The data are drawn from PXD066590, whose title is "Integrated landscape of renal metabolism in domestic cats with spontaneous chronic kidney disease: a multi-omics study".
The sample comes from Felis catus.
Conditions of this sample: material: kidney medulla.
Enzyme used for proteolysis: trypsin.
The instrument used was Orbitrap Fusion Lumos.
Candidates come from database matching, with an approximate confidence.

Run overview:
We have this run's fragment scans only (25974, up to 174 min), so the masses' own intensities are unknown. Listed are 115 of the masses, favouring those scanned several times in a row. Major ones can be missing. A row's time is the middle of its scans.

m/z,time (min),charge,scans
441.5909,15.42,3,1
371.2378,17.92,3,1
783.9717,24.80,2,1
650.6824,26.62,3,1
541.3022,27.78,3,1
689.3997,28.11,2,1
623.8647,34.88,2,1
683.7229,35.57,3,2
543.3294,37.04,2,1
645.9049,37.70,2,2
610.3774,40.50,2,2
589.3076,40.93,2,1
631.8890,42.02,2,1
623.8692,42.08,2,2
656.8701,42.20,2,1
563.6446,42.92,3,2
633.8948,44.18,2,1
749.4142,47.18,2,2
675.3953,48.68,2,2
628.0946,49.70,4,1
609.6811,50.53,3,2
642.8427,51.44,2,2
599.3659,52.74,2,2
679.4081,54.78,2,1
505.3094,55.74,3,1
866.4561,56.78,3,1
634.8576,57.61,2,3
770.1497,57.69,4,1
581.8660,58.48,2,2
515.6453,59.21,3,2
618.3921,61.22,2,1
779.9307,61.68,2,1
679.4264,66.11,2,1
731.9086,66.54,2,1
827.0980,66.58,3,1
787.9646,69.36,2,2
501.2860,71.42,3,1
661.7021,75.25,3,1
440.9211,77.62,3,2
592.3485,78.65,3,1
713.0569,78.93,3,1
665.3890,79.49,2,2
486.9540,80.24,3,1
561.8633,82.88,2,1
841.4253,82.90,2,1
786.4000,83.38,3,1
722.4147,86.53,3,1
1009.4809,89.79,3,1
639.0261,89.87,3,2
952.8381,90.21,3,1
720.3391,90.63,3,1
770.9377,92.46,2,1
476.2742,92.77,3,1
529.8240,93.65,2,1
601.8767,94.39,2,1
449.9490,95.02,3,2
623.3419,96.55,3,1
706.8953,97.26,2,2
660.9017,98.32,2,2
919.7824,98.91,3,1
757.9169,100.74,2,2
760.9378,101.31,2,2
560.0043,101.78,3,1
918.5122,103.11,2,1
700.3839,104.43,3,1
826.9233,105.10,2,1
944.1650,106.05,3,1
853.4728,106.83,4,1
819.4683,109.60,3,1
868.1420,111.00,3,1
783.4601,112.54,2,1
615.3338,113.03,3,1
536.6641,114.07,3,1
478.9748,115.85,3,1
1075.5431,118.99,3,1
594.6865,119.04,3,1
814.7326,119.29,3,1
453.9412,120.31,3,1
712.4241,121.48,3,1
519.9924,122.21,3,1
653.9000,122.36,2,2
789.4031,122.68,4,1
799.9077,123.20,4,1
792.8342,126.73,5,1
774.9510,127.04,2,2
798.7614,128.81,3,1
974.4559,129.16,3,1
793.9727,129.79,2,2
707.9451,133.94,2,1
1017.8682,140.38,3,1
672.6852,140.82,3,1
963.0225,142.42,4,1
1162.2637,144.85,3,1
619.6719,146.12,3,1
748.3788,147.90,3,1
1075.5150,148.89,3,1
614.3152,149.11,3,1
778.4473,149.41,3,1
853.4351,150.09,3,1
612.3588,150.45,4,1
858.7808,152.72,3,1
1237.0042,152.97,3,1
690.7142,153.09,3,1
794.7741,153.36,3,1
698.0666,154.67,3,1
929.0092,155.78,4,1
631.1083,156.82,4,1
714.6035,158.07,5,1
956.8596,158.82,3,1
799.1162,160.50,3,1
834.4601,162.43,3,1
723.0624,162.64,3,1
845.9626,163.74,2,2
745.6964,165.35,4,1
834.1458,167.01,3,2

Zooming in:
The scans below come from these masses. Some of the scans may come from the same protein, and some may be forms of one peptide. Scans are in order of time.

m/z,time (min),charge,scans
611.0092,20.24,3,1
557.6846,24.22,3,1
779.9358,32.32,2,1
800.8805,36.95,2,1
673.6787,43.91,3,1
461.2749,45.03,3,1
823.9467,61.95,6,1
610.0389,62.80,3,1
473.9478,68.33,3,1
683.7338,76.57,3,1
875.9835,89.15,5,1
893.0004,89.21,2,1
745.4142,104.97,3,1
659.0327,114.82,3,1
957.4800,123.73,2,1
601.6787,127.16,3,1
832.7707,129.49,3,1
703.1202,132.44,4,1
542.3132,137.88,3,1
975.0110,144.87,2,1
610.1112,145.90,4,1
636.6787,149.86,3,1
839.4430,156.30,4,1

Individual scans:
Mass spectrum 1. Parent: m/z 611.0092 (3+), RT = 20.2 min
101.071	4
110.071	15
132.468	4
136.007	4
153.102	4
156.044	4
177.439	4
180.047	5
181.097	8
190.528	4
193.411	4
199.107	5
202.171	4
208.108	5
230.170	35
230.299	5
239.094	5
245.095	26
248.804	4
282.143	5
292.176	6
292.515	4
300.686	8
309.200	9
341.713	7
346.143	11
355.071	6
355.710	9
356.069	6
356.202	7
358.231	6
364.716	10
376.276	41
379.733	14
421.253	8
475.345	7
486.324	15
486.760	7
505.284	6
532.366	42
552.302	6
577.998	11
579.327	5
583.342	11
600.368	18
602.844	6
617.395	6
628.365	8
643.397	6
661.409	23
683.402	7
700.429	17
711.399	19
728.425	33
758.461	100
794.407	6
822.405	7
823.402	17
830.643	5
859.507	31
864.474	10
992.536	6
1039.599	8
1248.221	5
Peaks accounted for: 101.071 a1+; 181.097 internal-TP-H2O; 199.107 internal-TP; 230.170 cleaved tag; 245.095 internal-PM(+15.99); 292.176 b3-NH3++; 300.686 b3++; 346.143 internal-PM(+15.99)T; 355.710 b4-H2O++; 356.202 b4-NH3++; 364.716 b4++; 376.276 y1+; 379.733 y5++; 421.253 y6-H2O++; 475.345 y2+; 486.324 b2+; 486.760 b6++; 532.366 y3+; 552.302 y8++; 583.342 b3-NH3+; 600.368 b3+; 643.397 y4-H2O+; 661.409 y4+; 700.429 a4+; 711.399 b4-NH3+; 728.425 b4+; 758.461 y5+; 859.507 y6+; 1039.599 y8-CH4SO+
Peptide matches:
- QK(+229.16)NQPM(+15.99)TPEGVK(+229.16) [high, 98%]
Source protein: Ketoreductase domain-containing protein (HSD17B4, A0ABI7YJ45)

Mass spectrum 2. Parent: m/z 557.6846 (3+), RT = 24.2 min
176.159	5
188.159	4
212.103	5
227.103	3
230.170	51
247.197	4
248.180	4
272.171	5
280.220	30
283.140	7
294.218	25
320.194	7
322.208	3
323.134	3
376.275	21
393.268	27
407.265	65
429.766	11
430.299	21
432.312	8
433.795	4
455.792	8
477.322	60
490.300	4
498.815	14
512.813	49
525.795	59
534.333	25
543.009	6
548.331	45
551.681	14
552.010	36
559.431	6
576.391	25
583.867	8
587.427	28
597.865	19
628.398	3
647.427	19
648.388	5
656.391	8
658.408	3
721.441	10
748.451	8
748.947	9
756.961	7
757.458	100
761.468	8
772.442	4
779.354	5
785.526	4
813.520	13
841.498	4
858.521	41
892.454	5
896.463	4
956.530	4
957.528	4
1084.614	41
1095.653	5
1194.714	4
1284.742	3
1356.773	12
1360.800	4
Peaks accounted for: 212.103 internal-PN; 227.103 internal-PE; 230.170 cleaved tag; 283.140 internal-PNA; 294.218 b1++; 376.275 y1+; 407.265 b3++; 429.766 y6++; 455.792 b4++; 477.322 y2+; 512.813 b5++; 548.331 b6++; 551.681 precursor-H2O+++; 552.010 precursor-NH3+++; 559.431 a1+; 576.391 y3+; 587.427 b1+; 597.865 b7++; 647.427 y4+; 648.388 b8++; 761.468 y5+; 785.526 a3+; 813.520 b3+; 841.498 y6-NH3+; 858.521 y6+; 1084.614 y8+; 1095.653 b6+; 1194.714 b7+
Peptide matches:
- (+229.16)-K(+229.16)PEPNAVTK(+229.16) [high, 99%]
Source protein: Microtubule-associated protein (MAP4, A0ABI8AQL9)

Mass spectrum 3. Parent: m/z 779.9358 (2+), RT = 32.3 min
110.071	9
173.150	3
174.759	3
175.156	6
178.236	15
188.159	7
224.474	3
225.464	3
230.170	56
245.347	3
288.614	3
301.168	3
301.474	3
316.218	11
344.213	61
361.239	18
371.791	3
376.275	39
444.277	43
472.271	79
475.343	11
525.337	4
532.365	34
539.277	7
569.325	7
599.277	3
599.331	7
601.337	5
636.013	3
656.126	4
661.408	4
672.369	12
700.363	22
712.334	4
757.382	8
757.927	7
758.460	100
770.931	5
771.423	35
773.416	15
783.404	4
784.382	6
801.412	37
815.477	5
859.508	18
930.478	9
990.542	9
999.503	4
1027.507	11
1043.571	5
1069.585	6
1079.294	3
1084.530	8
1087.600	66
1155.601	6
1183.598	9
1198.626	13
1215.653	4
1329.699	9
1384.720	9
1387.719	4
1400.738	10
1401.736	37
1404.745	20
Compared with scan 1, this peptide measures about 272.15 Da lighter. The peaks in common include that scan's y1+, y2+, y3+, y4+, y5+ and y6+.
Peaks accounted for: 230.170 cleaved tag; 316.218 a1+; 344.213 b1+; 376.275 y1+; 444.277 a2+; 472.271 b2+; 475.343 y2+; 532.365 y3+; 569.325 b3+; 599.331 y9-H2O++; 661.408 y4+; 672.369 a4+; 700.363 b4+; 758.460 y5+; 770.931 precursor-H2O++; 771.423 precursor-NH3++; 773.416 a5+; 783.404 b5-H2O+; 784.382 b5-NH3+; 801.412 b5+; 859.508 y6+; 990.542 y7+; 1027.507 b7+; 1069.585 y8-H2O+; 1084.530 b8+; 1087.600 y8+; 1155.601 a9+; 1183.598 b9+; 1198.626 y9-NH3+; 1215.653 y9+
Peptide matches:
- (+229.16)-NQPMTPEGVK(+229.16) [high, 99%]
Source protein: Ketoreductase domain-containing protein (HSD17B4, A0ABI7YJ45)

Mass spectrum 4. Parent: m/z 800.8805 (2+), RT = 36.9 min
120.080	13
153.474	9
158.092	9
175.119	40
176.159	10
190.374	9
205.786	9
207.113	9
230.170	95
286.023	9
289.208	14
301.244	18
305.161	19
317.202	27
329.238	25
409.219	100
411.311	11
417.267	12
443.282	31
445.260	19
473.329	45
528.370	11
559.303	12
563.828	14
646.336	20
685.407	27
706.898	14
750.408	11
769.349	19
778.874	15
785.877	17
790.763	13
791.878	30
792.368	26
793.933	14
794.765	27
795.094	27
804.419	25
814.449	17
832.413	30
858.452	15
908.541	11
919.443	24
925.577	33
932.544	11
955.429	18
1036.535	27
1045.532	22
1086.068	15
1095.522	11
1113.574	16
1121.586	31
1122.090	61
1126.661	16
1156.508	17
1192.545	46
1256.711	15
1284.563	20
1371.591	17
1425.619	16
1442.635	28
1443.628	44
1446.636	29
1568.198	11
Peaks accounted for: 120.080 imm(F); 158.092 y1-NH3+; 175.119 y1+; 230.170 cleaved tag; 289.208 a1+; 305.161 y2-NH3+; 317.202 b1+; 409.219 y3+; 417.267 a2+; 445.260 b2+; 559.303 b3+; 646.336 b4+; 769.349 y7+; 791.878 precursor-H2O++; 792.368 precursor-NH3++; 804.419 a5+; 832.413 b5+; 919.443 b6+; 955.429 y8+; 1156.508 y10+; 1192.545 b9+; 1284.563 y11+
Peptide matches:
- (+229.16)-SQNSWSTGDSFR [high, 99%]
Source protein: Lamin B2 (LMNB2, A0ABI7YKX7)

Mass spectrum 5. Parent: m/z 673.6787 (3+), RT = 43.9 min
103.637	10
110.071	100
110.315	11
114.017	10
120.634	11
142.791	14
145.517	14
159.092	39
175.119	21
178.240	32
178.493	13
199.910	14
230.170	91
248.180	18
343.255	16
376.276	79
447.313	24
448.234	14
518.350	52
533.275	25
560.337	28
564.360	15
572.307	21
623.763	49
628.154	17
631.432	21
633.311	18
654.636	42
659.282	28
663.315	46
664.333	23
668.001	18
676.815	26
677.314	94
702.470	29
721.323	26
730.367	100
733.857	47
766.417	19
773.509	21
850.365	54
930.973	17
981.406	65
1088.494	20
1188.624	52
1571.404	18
Peaks accounted for: 110.071 imm(H); 230.170 cleaved tag; 376.276 y1+; 447.313 y2+; 518.350 y3+; 623.763 b8++; 631.432 y4+; 659.282 b9++; 668.001 precursor-NH3+++; 702.470 y5+; 721.323 b4+; 773.509 y6+; 850.365 b5+; 981.406 b6+
Peptide matches:
- (+229.16)-AC(+57.02)MEEMHQAAIAAK(+229.16) [high, 99%]
Source protein: Nuclear pore complex protein Nup85 (NUP85, A0ABI8AJQ3)

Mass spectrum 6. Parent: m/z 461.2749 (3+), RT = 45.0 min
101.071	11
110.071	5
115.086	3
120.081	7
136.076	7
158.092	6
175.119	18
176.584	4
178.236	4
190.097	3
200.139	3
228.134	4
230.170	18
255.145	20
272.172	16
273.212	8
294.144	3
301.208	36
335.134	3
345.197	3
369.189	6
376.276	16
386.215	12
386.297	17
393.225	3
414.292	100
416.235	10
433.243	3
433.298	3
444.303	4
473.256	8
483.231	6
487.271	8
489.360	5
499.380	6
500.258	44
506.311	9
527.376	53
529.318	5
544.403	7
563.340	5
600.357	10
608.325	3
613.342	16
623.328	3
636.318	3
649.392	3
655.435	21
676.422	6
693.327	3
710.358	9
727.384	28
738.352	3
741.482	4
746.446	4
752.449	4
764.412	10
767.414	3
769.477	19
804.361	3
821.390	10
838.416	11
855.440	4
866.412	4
Peaks accounted for: 101.071 imm(Q); 158.092 y1-NH3+; 175.119 y1+; 200.139 internal-NL-CO; 228.134 internal-NL; 230.170 cleaved tag; 255.145 y2-NH3+; 272.172 y2+; 273.212 a1+; 301.208 b1+; 369.189 y3-NH3+; 386.215 y3+; 386.297 a2+; 414.292 b2+; 483.231 y4-NH3+; 499.380 a3+; 500.258 y4+; 527.376 b3+; 613.342 y5+; 655.435 b4+; 710.358 y6-NH3+; 727.384 y6+; 741.482 a5+; 752.449 b5-NH3+; 769.477 b5+; 838.416 y7-NH3+; 855.440 y7+
Peptide matches:
- (+229.16)-AIIQNLNNPR [high, 99%]
Source protein: EGF-like domain-containing protein (LRP2, A0ABI8A380)

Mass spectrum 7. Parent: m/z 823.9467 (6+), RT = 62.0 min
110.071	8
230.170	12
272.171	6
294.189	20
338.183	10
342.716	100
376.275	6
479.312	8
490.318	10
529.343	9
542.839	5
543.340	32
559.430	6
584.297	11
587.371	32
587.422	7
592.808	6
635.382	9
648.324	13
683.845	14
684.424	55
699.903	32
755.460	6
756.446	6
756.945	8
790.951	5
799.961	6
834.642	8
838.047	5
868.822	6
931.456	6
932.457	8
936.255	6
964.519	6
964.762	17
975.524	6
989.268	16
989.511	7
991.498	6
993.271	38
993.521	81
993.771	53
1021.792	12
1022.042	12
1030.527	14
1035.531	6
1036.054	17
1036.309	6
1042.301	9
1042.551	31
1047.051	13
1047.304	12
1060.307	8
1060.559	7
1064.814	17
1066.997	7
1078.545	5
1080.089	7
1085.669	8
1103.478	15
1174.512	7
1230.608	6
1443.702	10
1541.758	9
Peaks accounted for: 230.170 cleaved tag; 294.189 y3++; 342.716 y4++; 376.275 y1+; 479.312 b5++; 490.318 y2+; 543.340 b6++; 559.430 a1+; 587.371 y3+; 587.422 b1+; 635.382 b8++; 684.424 y4+; 699.903 b9++; 755.460 y5+; 756.446 b10++; 756.945 b10++ isotope; 790.951 b11-H2O++; 799.961 b11++; 1047.051 y19-NH3++; 1080.089 b17++; 1085.669 b6+
Peptide matches:
- (+229.16)-K(+229.16)PVSSQPSELSSESSGISK(+229.16)PEEGRPAGSVTGNDITAPPNK(+229.16) [fairly high, 90%]
Source protein: Microtubule-associated protein (MAP4, A0ABI8AQL9)

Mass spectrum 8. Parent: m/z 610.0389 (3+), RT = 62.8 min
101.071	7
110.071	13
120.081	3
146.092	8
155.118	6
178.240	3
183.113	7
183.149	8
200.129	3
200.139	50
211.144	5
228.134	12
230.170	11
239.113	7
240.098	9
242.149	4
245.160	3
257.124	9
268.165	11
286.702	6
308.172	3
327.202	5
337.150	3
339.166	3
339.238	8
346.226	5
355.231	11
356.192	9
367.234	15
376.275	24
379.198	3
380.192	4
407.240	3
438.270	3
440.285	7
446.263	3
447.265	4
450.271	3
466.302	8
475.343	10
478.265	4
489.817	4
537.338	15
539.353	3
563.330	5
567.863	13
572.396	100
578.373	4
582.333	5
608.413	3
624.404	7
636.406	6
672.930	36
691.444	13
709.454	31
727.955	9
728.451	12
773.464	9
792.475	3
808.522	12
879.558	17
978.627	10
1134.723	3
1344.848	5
Peaks accounted for: 101.071 imm(Q); 110.071 imm(H); 183.149 internal-PL-CO; 200.139 a2+; 211.144 internal-PL; 228.134 b2+; 230.170 cleaved tag; 242.149 internal-IQ; 257.124 internal-QQ; 268.165 internal-PLG; 286.702 y3++; 308.172 internal-AVH; 327.202 internal-GVVA; 339.166 b3-NH3+; 355.231 y4++; 356.192 b3+; 367.234 internal-PLGV; 376.275 y1+; 407.240 internal-VAVH; 440.285 y6++; 466.302 internal-PLGVV; 475.343 y2+; 489.817 y7++; 537.338 internal-PLGVVA; 539.353 y8++; 567.863 y9++; 572.396 y3+; 624.404 y10++; 672.930 y11++; 691.444 y4-H2O+; 709.454 y4+; 728.451 y12-NH3++; 792.475 y13-NH3++; 808.522 y5+; 879.558 y6+; 978.627 y7+; 1134.723 y9+; 1344.848 y11+
Peptide matches:
- NIQQPLGVVAVHPVK(+229.16) [high, 99%]
Source protein: EGF-like domain-containing protein (LRP2, A0ABI8A380)

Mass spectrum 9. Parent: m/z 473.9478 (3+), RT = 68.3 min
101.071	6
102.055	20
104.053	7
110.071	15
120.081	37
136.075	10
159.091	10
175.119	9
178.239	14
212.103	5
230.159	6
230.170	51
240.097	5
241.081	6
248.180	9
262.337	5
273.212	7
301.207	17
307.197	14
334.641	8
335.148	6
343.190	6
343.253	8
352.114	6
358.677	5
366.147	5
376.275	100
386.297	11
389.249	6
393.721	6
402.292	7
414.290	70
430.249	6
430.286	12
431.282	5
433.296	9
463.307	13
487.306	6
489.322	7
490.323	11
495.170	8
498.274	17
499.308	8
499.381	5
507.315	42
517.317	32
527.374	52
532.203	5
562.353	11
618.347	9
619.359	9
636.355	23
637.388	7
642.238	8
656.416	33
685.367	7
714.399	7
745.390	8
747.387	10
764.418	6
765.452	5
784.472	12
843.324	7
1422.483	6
Peaks accounted for: 101.071 imm(Q); 102.055 imm(E); 104.053 imm(M); 230.170 cleaved tag; 273.212 a1+; 301.207 b1+; 376.275 y1+; 386.297 a2+; 414.290 b2+; 499.381 a3+; 507.315 y2+; 527.374 b3+; 618.347 y3-H2O+; 636.355 y3+; 656.416 b4+; 747.387 y4-NH3+; 764.418 y4+; 784.472 b5+
Peptide matches:
- (+229.16)-ALIEQEMK(+229.16) [high, 99%]
Source protein: Acyl-protein thioesterase 1 (PCBP3, A0ABI7Y4P1)

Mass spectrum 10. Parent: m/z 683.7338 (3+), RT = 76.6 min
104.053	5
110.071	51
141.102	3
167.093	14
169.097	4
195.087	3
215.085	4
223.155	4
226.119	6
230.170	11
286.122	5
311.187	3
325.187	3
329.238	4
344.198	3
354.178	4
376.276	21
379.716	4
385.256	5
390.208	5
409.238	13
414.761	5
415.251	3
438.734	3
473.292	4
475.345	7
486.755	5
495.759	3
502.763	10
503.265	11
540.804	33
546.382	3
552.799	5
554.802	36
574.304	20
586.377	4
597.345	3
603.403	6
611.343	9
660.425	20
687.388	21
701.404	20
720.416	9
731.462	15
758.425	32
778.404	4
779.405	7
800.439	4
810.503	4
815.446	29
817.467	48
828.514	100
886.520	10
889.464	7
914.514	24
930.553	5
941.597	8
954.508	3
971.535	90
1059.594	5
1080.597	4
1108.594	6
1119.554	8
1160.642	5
Peaks accounted for: 110.071 imm(H); 141.102 internal-PA-CO; 167.093 internal-GH-CO; 169.097 internal-PA; 195.087 internal-GH; 226.119 internal-PAG; 230.170 cleaved tag; 329.238 b1+; 354.178 internal-PAGGA; 376.276 y1+; 414.761 y7++; 473.292 b3+; 475.345 y2+; 546.382 y3+; 554.802 b9++; 586.377 b4+; 603.403 y4+; 611.343 b10++; 660.425 y5+; 701.404 b5+; 731.462 y6+; 815.446 b6+; 828.514 y7+; 886.520 a7+; 914.514 b7+; 941.597 y8+; 954.508 b8-NH3+; 971.535 b8+; 1080.597 a9+; 1108.594 b9+
Peptide matches:
- (+229.16)-VGSLDNVGHLPAGGAVK(+229.16) [high, 99%]
Source protein: Microtubule-associated protein (MAP4, A0ABI8AQL9)
Likely interfering peptide: (+229.16)-AASDIAMTELPPTHPIR [z=3] - 385.256 y3+; 574.304 b4+; 687.388 b5+; 720.416 y6+; 758.425 b6+; 817.467 y7+; 889.464 b7+; 930.553 y8+; 1059.594 y9+; 1119.554 b9+; 1160.642 y10+

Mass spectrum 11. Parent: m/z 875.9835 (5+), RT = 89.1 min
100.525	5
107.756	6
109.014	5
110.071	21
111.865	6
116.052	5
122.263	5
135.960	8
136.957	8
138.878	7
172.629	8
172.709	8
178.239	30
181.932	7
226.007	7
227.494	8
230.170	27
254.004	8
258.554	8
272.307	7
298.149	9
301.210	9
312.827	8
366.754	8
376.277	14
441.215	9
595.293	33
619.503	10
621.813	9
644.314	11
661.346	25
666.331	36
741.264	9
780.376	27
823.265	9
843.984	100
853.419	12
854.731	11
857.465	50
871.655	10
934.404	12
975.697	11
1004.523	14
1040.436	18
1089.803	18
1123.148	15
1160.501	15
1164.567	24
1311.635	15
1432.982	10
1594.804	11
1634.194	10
Peaks accounted for: 110.071 imm(H); 230.170 cleaved tag; 595.293 b3+; 644.314 y5-NH3+; 661.346 y5+; 666.331 b4+; 780.376 b5+; 857.465 y7+; 934.404 y15++; 1004.523 y8+; 1040.436 y17++; 1123.148 y28+++; 1164.567 y9+; 1311.635 y10+
Peptide matches:
- (+229.16)-SYDANTQTGSNYC(+57.02)NRPTHPN(+0.98)GDC(+57.02)SHFC(+57.02)FPVPNFQR [fairly high, 85%]
- other [very low, 15%]
Source protein: EGF-like domain-containing protein (LRP2, A0ABI8A380)

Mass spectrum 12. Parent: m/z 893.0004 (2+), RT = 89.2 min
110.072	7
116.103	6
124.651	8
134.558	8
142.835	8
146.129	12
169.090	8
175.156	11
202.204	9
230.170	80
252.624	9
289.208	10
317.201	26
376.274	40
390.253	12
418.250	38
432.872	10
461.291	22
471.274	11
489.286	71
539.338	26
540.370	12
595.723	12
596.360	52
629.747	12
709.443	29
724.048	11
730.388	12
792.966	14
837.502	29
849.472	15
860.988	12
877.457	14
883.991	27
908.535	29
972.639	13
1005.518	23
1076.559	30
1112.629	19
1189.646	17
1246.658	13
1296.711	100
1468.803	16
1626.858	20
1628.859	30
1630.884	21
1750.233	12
Peaks accounted for: 230.170 cleaved tag; 289.208 a1+; 317.201 b1+; 376.274 y1+; 390.253 a2+; 418.250 b2+; 461.291 a3+; 471.274 b3-H2O+; 489.286 b3+; 539.338 y2+; 596.360 y3+; 709.443 y4+; 730.388 b6+; 837.502 y6+; 877.457 b7+; 883.991 precursor-H2O++; 908.535 y7+; 1005.518 b9+; 1076.559 b10+; 1112.629 y9+; 1189.646 b11+; 1246.658 b12+; 1296.711 y11+; 1468.803 y13+
Peptide matches:
- (+229.16)-STAPSGFAGAIGYK(+229.16) [high, 99%]
Source protein: Ketoreductase domain-containing protein (HSD17B4, A0ABI7YJ45)

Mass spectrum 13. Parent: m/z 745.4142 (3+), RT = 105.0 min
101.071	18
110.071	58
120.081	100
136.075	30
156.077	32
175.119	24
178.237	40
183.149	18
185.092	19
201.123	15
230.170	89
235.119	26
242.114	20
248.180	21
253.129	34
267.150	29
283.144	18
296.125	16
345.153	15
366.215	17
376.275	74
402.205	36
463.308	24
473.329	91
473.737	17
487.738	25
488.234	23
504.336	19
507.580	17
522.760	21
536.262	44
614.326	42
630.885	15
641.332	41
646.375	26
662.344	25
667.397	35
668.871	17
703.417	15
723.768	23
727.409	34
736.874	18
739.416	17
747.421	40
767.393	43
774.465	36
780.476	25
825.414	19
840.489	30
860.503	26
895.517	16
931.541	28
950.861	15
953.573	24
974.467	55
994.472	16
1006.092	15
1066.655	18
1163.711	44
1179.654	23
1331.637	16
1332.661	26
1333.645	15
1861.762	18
Peaks accounted for: 175.119 y1+; 230.170 cleaved tag; 402.205 b5++; 487.738 b7++; 536.262 b8++; 614.326 y5+; 630.885 y11++; 641.332 b10++; 727.409 y6+; 739.416 precursor-H2O+++; 840.489 y7+; 953.573 y8+; 974.467 b7+; 1066.655 y9+; 1163.711 y10+
Peptide matches:
- (+229.16)-RC(+57.02)AADGNPPLLLLPENVR [high, 99%]
Source protein: EGF-like domain-containing protein (LRP2, A0ABI8A380)

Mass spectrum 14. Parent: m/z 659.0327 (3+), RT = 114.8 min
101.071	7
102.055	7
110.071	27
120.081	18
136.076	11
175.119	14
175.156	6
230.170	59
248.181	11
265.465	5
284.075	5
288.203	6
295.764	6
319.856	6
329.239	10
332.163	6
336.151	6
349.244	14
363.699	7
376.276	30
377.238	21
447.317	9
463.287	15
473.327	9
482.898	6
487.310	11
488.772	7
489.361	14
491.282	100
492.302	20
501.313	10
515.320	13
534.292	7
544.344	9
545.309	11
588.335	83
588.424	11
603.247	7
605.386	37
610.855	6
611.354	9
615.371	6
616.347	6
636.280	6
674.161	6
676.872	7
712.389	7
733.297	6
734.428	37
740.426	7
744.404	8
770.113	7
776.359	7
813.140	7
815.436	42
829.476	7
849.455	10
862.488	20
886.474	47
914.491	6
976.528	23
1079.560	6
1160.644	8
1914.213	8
Peaks accounted for: 101.071 imm(Q); 102.055 imm(E); 136.076 imm(Y); 175.119 y1+; 230.170 cleaved tag; 288.203 y2+; 329.239 b1+; 363.699 y6-H2O++; 491.282 y9-H2O++; 492.302 b2+; 501.313 y4+; 605.386 b3+; 616.347 y5+; 734.428 b4+; 744.404 y6+; 815.436 y7+; 862.488 b5+; 886.474 y8+; 976.528 b6+; 1160.644 b8+
Peptide matches:
- (+229.16)-VYLEQNLAAQDNVLR [high, 99%]
Source protein: Protein tyrosine phosphatase non-receptor type 23 (PTPN23, A0ABI8AR12)

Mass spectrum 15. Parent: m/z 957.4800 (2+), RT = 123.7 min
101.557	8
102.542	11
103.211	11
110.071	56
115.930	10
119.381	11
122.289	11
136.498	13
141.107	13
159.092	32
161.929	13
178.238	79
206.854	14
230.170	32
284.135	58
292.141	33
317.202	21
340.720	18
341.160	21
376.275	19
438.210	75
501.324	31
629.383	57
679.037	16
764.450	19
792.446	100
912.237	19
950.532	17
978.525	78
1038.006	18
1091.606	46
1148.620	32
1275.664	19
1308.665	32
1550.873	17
Peaks accounted for: 110.071 imm(H); 159.092 imm(W); 230.170 cleaved tag; 284.135 y2+; 292.141 internal-PGH; 317.202 b1+; 341.160 y3+; 438.210 y4+; 501.324 b3+; 629.383 b4+; 764.450 a5+; 792.446 b5+; 950.532 a6+; 978.525 b6+; 1091.606 b7+; 1308.665 b9+
Peptide matches:
- (+229.16)-SIAQYWLGC(+57.02)PAPGHQ [high, 99%]
Source protein: SMB domain-containing protein (VTN, A0ABI8A335)

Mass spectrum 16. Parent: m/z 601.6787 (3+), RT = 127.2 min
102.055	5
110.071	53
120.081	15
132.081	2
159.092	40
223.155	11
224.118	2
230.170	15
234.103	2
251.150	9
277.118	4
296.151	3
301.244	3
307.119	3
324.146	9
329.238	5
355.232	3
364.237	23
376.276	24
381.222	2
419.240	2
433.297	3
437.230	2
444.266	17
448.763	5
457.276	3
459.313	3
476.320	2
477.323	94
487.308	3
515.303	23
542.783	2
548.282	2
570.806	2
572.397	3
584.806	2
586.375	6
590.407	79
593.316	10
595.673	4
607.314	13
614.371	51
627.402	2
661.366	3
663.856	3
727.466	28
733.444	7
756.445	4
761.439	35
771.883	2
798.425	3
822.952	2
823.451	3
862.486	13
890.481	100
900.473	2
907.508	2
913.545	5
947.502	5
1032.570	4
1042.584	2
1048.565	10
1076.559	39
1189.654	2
Peaks accounted for: 102.055 imm(E); 110.071 imm(H); 120.081 imm(F); 159.092 imm(W); 223.155 internal-HI-CO; 230.170 cleaved tag; 251.150 internal-HI; 277.118 internal-FE; 296.151 internal-WH-CO; 301.244 a1+; 324.146 internal-WH; 329.238 b1+; 355.232 y4-H2O++; 364.237 y4++; 376.276 y1+; 437.230 internal-WHI; 444.266 b2+; 448.763 y5-NH3++; 457.276 y5++; 459.313 y2-H2O+; 477.323 y2+; 487.308 a3+; 515.303 b3+; 572.397 y3-H2O+; 586.375 a4+; 590.407 y3+; 595.673 precursor-H2O+++; 607.314 b8++; 614.371 b4+; 663.856 b9++; 727.466 y4+; 733.444 a5+; 761.439 b5+; 862.486 a6+; 890.481 b6+; 913.545 y5+; 1042.584 y6+; 1048.565 a7+; 1076.559 b7+; 1189.654 y7+
Peptide matches:
- (+229.16)-VDAVFEWHITK(+229.16) [high, 99%]
Source protein: Ketoreductase domain-containing protein (HSD17B4, A0ABI7YJ45)

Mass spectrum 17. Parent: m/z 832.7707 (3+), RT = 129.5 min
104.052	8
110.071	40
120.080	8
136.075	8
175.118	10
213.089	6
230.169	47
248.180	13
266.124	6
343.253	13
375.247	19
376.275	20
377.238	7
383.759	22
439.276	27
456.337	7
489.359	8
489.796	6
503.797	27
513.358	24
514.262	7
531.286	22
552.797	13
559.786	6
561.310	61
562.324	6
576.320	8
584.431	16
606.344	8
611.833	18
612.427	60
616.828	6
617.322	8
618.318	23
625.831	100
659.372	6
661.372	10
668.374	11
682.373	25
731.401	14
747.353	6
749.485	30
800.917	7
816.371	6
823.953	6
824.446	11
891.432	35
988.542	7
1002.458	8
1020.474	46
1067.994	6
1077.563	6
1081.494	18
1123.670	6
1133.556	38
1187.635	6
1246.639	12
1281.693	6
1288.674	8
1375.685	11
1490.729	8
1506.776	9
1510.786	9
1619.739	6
Peaks accounted for: 110.071 imm(H); 175.118 y1+; 230.169 cleaved tag; 266.124 internal-HQ; 343.253 b1+; 375.247 b5++; 439.276 b6++; 456.337 b2+; 503.797 b7++; 513.358 b3+; 514.262 y5-NH3+; 531.286 y5+; 552.797 b8-NH3++; 561.310 b8++; 584.431 a4+; 612.427 b4+; 616.828 b9-H2O++; 617.322 b9-NH3++; 618.318 y6+; 625.831 b9++; 682.373 b10++; 731.401 y7+; 749.485 b5+; 891.432 y8+; 1002.458 y9-H2O+; 1020.474 y9+; 1133.556 y10+; 1246.639 y11+; 1375.685 y12+; 1619.739 y14+
Peptide matches:
- (+229.16)-IIGVHQEDELLEC(+57.02)LSPATSR [high, 99%]
Source protein: Ubiquitin carboxyl-terminal hydrolase 7 (USP7, A0ABI7WNU8)

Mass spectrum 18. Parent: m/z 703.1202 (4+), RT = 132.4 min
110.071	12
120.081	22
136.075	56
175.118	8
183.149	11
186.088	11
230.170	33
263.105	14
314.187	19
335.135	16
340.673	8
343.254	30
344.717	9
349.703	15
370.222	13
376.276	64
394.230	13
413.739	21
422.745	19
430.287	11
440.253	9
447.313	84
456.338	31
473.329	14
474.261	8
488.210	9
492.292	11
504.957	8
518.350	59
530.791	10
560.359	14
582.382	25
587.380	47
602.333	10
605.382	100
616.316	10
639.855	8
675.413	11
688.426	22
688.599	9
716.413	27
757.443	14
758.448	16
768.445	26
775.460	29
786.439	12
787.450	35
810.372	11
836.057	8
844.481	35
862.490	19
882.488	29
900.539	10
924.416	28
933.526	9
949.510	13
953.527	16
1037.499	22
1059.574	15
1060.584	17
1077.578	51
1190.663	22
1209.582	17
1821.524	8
Peaks accounted for: 120.081 imm(F); 136.075 imm(Y); 186.088 internal-GQ; 230.170 cleaved tag; 335.135 internal-YGN; 343.254 b1+; 376.276 y1+; 430.287 y2-NH3+; 447.313 y2+; 456.338 b2+; 518.350 y3+; 587.380 b3+; 605.382 y4+; 688.426 b4+; 757.443 b5-H2O+; 768.445 y5+; 775.460 b5+; 844.481 b6-H2O+; 862.490 b6+; 882.488 y6+; 933.526 b7+; 953.527 y7+; 1059.574 b9-H2O+; 1060.584 b9-H2O+ isotope; 1077.578 b9+; 1190.663 b10+
Peptide matches:
- (+229.16)-IIMTSSASGIYGNFGQANYSAAK(+229.16) [high, 99%]
Source protein: Ketoreductase domain-containing protein (HSD17B4, A0ABI7YJ45)

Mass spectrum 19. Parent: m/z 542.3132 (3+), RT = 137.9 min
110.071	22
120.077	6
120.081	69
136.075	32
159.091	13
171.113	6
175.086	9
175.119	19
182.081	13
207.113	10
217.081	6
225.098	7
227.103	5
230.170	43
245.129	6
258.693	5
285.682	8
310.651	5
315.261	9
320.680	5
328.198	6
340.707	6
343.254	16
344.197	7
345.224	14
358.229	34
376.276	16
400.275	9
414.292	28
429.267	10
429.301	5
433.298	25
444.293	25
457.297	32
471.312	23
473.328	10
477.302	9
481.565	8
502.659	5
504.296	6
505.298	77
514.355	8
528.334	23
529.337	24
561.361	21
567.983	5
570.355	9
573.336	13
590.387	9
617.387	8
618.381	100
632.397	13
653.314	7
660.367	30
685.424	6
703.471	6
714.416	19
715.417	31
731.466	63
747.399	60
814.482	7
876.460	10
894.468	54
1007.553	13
Peaks accounted for: 120.081 imm(F); 171.113 internal-VA; 175.119 y1+; 217.081 internal-SE; 230.170 cleaved tag; 328.198 y3-NH3+; 345.224 y3+; 358.229 b1+; 444.293 y4+; 477.302 a2+; 505.298 b2+; 573.336 y5+; 590.387 a3+; 618.381 b3+; 660.367 y6+; 703.471 a4+; 731.466 b4+; 747.399 y7+; 876.460 y8-H2O+; 894.468 y8+; 1007.553 y9+
Peptide matches:
- (+229.16)-QFLIFSSEVAVR [high, 99%]
Source protein: EGF-like domain-containing protein (LRP2, A0ABI8A380)

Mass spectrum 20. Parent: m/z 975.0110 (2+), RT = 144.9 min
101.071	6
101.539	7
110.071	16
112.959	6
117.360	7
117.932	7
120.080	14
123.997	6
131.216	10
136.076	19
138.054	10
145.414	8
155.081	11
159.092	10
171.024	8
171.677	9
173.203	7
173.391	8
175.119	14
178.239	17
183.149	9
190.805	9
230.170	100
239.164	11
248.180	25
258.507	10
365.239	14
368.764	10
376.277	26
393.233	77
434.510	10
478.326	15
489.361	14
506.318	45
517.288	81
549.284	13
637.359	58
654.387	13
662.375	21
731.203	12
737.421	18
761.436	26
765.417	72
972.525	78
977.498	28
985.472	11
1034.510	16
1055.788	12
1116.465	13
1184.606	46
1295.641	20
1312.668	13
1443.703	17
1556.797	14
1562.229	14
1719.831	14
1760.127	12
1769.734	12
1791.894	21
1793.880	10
Peaks accounted for: 101.071 imm(Q); 136.076 imm(Y); 159.092 imm(W); 175.119 y1+; 230.170 cleaved tag; 365.239 a1+; 393.233 b1+; 478.326 a2+; 506.318 b2+; 517.288 y4+; 637.359 b3+; 737.421 a4+; 765.417 b4+; 972.525 y9+; 977.498 b6+; 1034.510 b7+; 1184.606 y11+; 1295.641 y12-NH3+; 1312.668 y12+; 1443.703 y13+; 1556.797 y14+
Peptide matches:
- (+229.16)-YIMQPDGLAVDWVGR [high, 99%]
Source protein: EGF-like domain-containing protein (LRP2, A0ABI8A380)

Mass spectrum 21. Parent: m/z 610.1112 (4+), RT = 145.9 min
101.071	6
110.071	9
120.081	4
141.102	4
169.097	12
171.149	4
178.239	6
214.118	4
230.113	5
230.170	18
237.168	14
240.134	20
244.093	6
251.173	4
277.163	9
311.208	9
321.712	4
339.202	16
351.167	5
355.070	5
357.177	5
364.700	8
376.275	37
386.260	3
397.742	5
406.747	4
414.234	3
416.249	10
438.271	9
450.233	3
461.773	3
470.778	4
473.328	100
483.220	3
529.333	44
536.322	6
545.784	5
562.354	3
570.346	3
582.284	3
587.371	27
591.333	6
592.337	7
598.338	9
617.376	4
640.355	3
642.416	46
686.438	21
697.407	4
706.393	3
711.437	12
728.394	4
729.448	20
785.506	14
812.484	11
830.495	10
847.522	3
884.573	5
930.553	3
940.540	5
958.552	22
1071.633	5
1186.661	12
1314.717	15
Peaks accounted for: 101.071 imm(Q); 141.102 internal-PA-CO; 169.097 internal-PA; 214.118 internal-VN; 230.113 internal-TQ; 230.170 cleaved tag; 237.168 y2++; 240.134 internal-PAA; 244.093 internal-DQ; 339.202 internal-PAAV; 357.177 internal-QLD; 376.275 y1+; 416.249 b1+; 438.271 internal-PAAVV; 473.328 y2+; 529.333 b2+; 562.354 y9++; 570.346 y3-NH3+; 587.371 y3+; 642.416 b3+; 686.438 y4+; 711.437 b4-H2O+; 729.448 b4+; 785.506 y5+; 812.484 b5-H2O+; 830.495 b5+; 884.573 y6+; 930.553 a6+; 940.540 b6-H2O+; 958.552 b6+; 1071.633 b7+; 1186.661 b8+; 1314.717 b9+
Peptide matches:
- (+229.16)-WLISTQLDQPAAVVVNPK(+229.16) [high, 99%]
Source protein: EGF-like domain-containing protein (LRP2, A0ABI8A380)

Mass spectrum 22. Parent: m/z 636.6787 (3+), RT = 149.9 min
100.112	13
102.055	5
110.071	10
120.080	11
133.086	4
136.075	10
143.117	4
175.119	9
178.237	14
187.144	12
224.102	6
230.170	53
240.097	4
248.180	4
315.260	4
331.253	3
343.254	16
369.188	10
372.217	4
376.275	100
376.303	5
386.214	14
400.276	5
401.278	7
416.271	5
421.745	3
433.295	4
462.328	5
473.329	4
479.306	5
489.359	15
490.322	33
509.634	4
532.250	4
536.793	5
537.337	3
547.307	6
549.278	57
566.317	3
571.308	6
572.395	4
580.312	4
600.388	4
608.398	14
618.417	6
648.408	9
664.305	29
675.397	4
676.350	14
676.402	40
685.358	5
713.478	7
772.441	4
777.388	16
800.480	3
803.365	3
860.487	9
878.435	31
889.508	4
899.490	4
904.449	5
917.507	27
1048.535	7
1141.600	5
Peaks accounted for: 120.080 imm(F); 136.075 imm(Y); 175.119 y1+; 230.170 cleaved tag; 315.260 a1+; 343.254 b1+; 369.188 y3-NH3+; 386.214 y3+; 462.328 a2+; 490.322 b2+; 532.250 y4-NH3+; 549.278 y4+; 648.408 a3+; 664.305 y5+; 676.402 b3+; 777.388 y6+; 860.487 b5+; 878.435 y7+; 889.508 a6+; 899.490 b6-H2O+; 917.507 b6+; 1048.535 y9+
Peptide matches:
- (+229.16)-IFWPSGITIDYPNR [high, 99%]
Source protein: EGF-like domain-containing protein (LRP2, A0ABI8A380)

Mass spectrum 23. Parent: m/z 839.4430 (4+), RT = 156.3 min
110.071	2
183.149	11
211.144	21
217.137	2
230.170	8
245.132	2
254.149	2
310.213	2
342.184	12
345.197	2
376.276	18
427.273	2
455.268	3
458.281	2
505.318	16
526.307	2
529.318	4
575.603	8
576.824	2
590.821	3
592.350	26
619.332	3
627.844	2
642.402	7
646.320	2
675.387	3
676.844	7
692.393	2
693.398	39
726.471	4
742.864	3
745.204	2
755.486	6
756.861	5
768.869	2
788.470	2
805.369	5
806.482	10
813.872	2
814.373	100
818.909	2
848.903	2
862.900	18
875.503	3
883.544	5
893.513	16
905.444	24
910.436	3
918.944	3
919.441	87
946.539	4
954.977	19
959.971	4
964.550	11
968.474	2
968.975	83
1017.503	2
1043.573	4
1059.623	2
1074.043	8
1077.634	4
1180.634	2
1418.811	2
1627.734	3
Peaks accounted for: 110.071 imm(H); 183.149 internal-PL-CO; 211.144 internal-PL; 217.137 internal-LM-CO; 230.170 cleaved tag; 245.132 internal-LM; 310.213 internal-PLV; 342.184 internal-PLM; 345.197 b1+; 376.276 y1+; 455.268 internal-PLMI; 458.281 b2+; 505.318 y2+; 526.307 internal-PLMIA; 529.318 b3+; 590.821 b8++; 592.350 y3+; 619.332 b9++; 642.402 b4+; 675.387 y4-H2O+; 676.844 b10++; 693.398 y4+; 755.486 b5+; 756.861 b11++; 788.470 y5-H2O+; 805.369 b12-H2O++; 806.482 y5+; 814.373 b12++; 862.900 b13++; 875.503 y6-H2O+; 883.544 b6+; 893.513 y6+; 910.436 b14-H2O++; 919.441 b14++; 946.539 y7-H2O+; 959.971 b15-H2O++; 964.550 y7+; 968.975 b15++; 1017.503 b16++; 1043.573 b7+; 1059.623 y8-H2O+; 1074.043 b17++; 1077.634 y8+; 1180.634 b8+; 1418.811 y11+; 1627.734 b12+
Peptide matches:
- (+229.16)-DIAILQC(+57.02)HGDC(+57.02)DPLVPLMIASLTSEK(+229.16) [high, 99%]
Source protein: Acyl-protein thioesterase 1 (PCBP3, A0ABI7Y4P1)

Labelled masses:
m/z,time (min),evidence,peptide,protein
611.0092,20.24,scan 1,QK(+229.16)NQPM(+15.99)TPEGVK(+229.16),HSD17B4
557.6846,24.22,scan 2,(+229.16)-K(+229.16)PEPNAVTK(+229.16),MAP4
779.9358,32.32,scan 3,(+229.16)-NQPMTPEGVK(+229.16),HSD17B4
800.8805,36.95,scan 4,(+229.16)-SQNSWSTGDSFR,LMNB2
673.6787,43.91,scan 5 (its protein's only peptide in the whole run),(+229.16)-AC(+57.02)MEEMHQAAIAAK(+229.16),NUP85 (rests on one peptide)
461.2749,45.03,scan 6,(+229.16)-AIIQNLNNPR,LRP2
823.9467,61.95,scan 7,(+229.16)-K(+229.16)PVSSQPSELSSESSGISK(+229.16)PEEGRPAGSVTGNDITAPPNK(+229.16),MAP4
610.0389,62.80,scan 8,NIQQPLGVVAVHPVK(+229.16),LRP2
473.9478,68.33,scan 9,(+229.16)-ALIEQEMK(+229.16),PCBP3
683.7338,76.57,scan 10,(+229.16)-VGSLDNVGHLPAGGAVK(+229.16),MAP4
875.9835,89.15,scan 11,(+229.16)-SYDANTQTGSNYC(+57.02)NRPTHPN(+0.98)GDC(+57.02)SHFC(+57.02)FPVPNFQR,LRP2
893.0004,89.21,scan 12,(+229.16)-STAPSGFAGAIGYK(+229.16),HSD17B4
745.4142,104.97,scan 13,(+229.16)-RC(+57.02)AADGNPPLLLLPENVR,LRP2
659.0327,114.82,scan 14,(+229.16)-VYLEQNLAAQDNVLR,PTPN23
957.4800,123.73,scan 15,(+229.16)-SIAQYWLGC(+57.02)PAPGHQ,VTN
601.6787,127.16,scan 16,(+229.16)-VDAVFEWHITK(+229.16),HSD17B4
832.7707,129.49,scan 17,(+229.16)-IIGVHQEDELLEC(+57.02)LSPATSR,USP7
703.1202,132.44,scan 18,(+229.16)-IIMTSSASGIYGNFGQANYSAAK(+229.16),HSD17B4
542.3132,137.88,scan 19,(+229.16)-QFLIFSSEVAVR,LRP2
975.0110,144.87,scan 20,(+229.16)-YIMQPDGLAVDWVGR,LRP2
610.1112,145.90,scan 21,(+229.16)-WLISTQLDQPAAVVVNPK(+229.16),LRP2
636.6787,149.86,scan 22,(+229.16)-IFWPSGITIDYPNR,LRP2
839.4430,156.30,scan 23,(+229.16)-DIAILQC(+57.02)HGDC(+57.02)DPLVPLMIASLTSEK(+229.16),PCBP3

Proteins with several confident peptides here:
- Scans 1, 3, 12, 16 and 18: 5 peptides of Ketoreductase domain-containing protein (HSD17B4, A0ABI7YJ45). These scans cover residues 146-168, 259-270, 318-331 and 622-632 of its 712 residues.
- Scans 2, 7 and 10: 3 peptides of Microtubule-associated protein (MAP4, A0ABI8AQL9). These scans cover residues 635-674, 951-959 and 1054-1070 of its 1134 residues.
- Scans 6, 8, 11, 13, 19, 20, 21 and 22: 8 peptides of EGF-like domain-containing protein (LRP2, A0ABI8A380). These scans cover residues 707-718, 818-827, 960-994, 1600-1613, 1685-1699, 4044-4061, 4138-4152 and 4176-4193 of its 4651 residues.
- Scans 9 and 23: 2 peptides of Acyl-protein thioesterase 1 (PCBP3, A0ABI7Y4P1). These scans cover residues 222-229 and 287-312 of its 354 residues.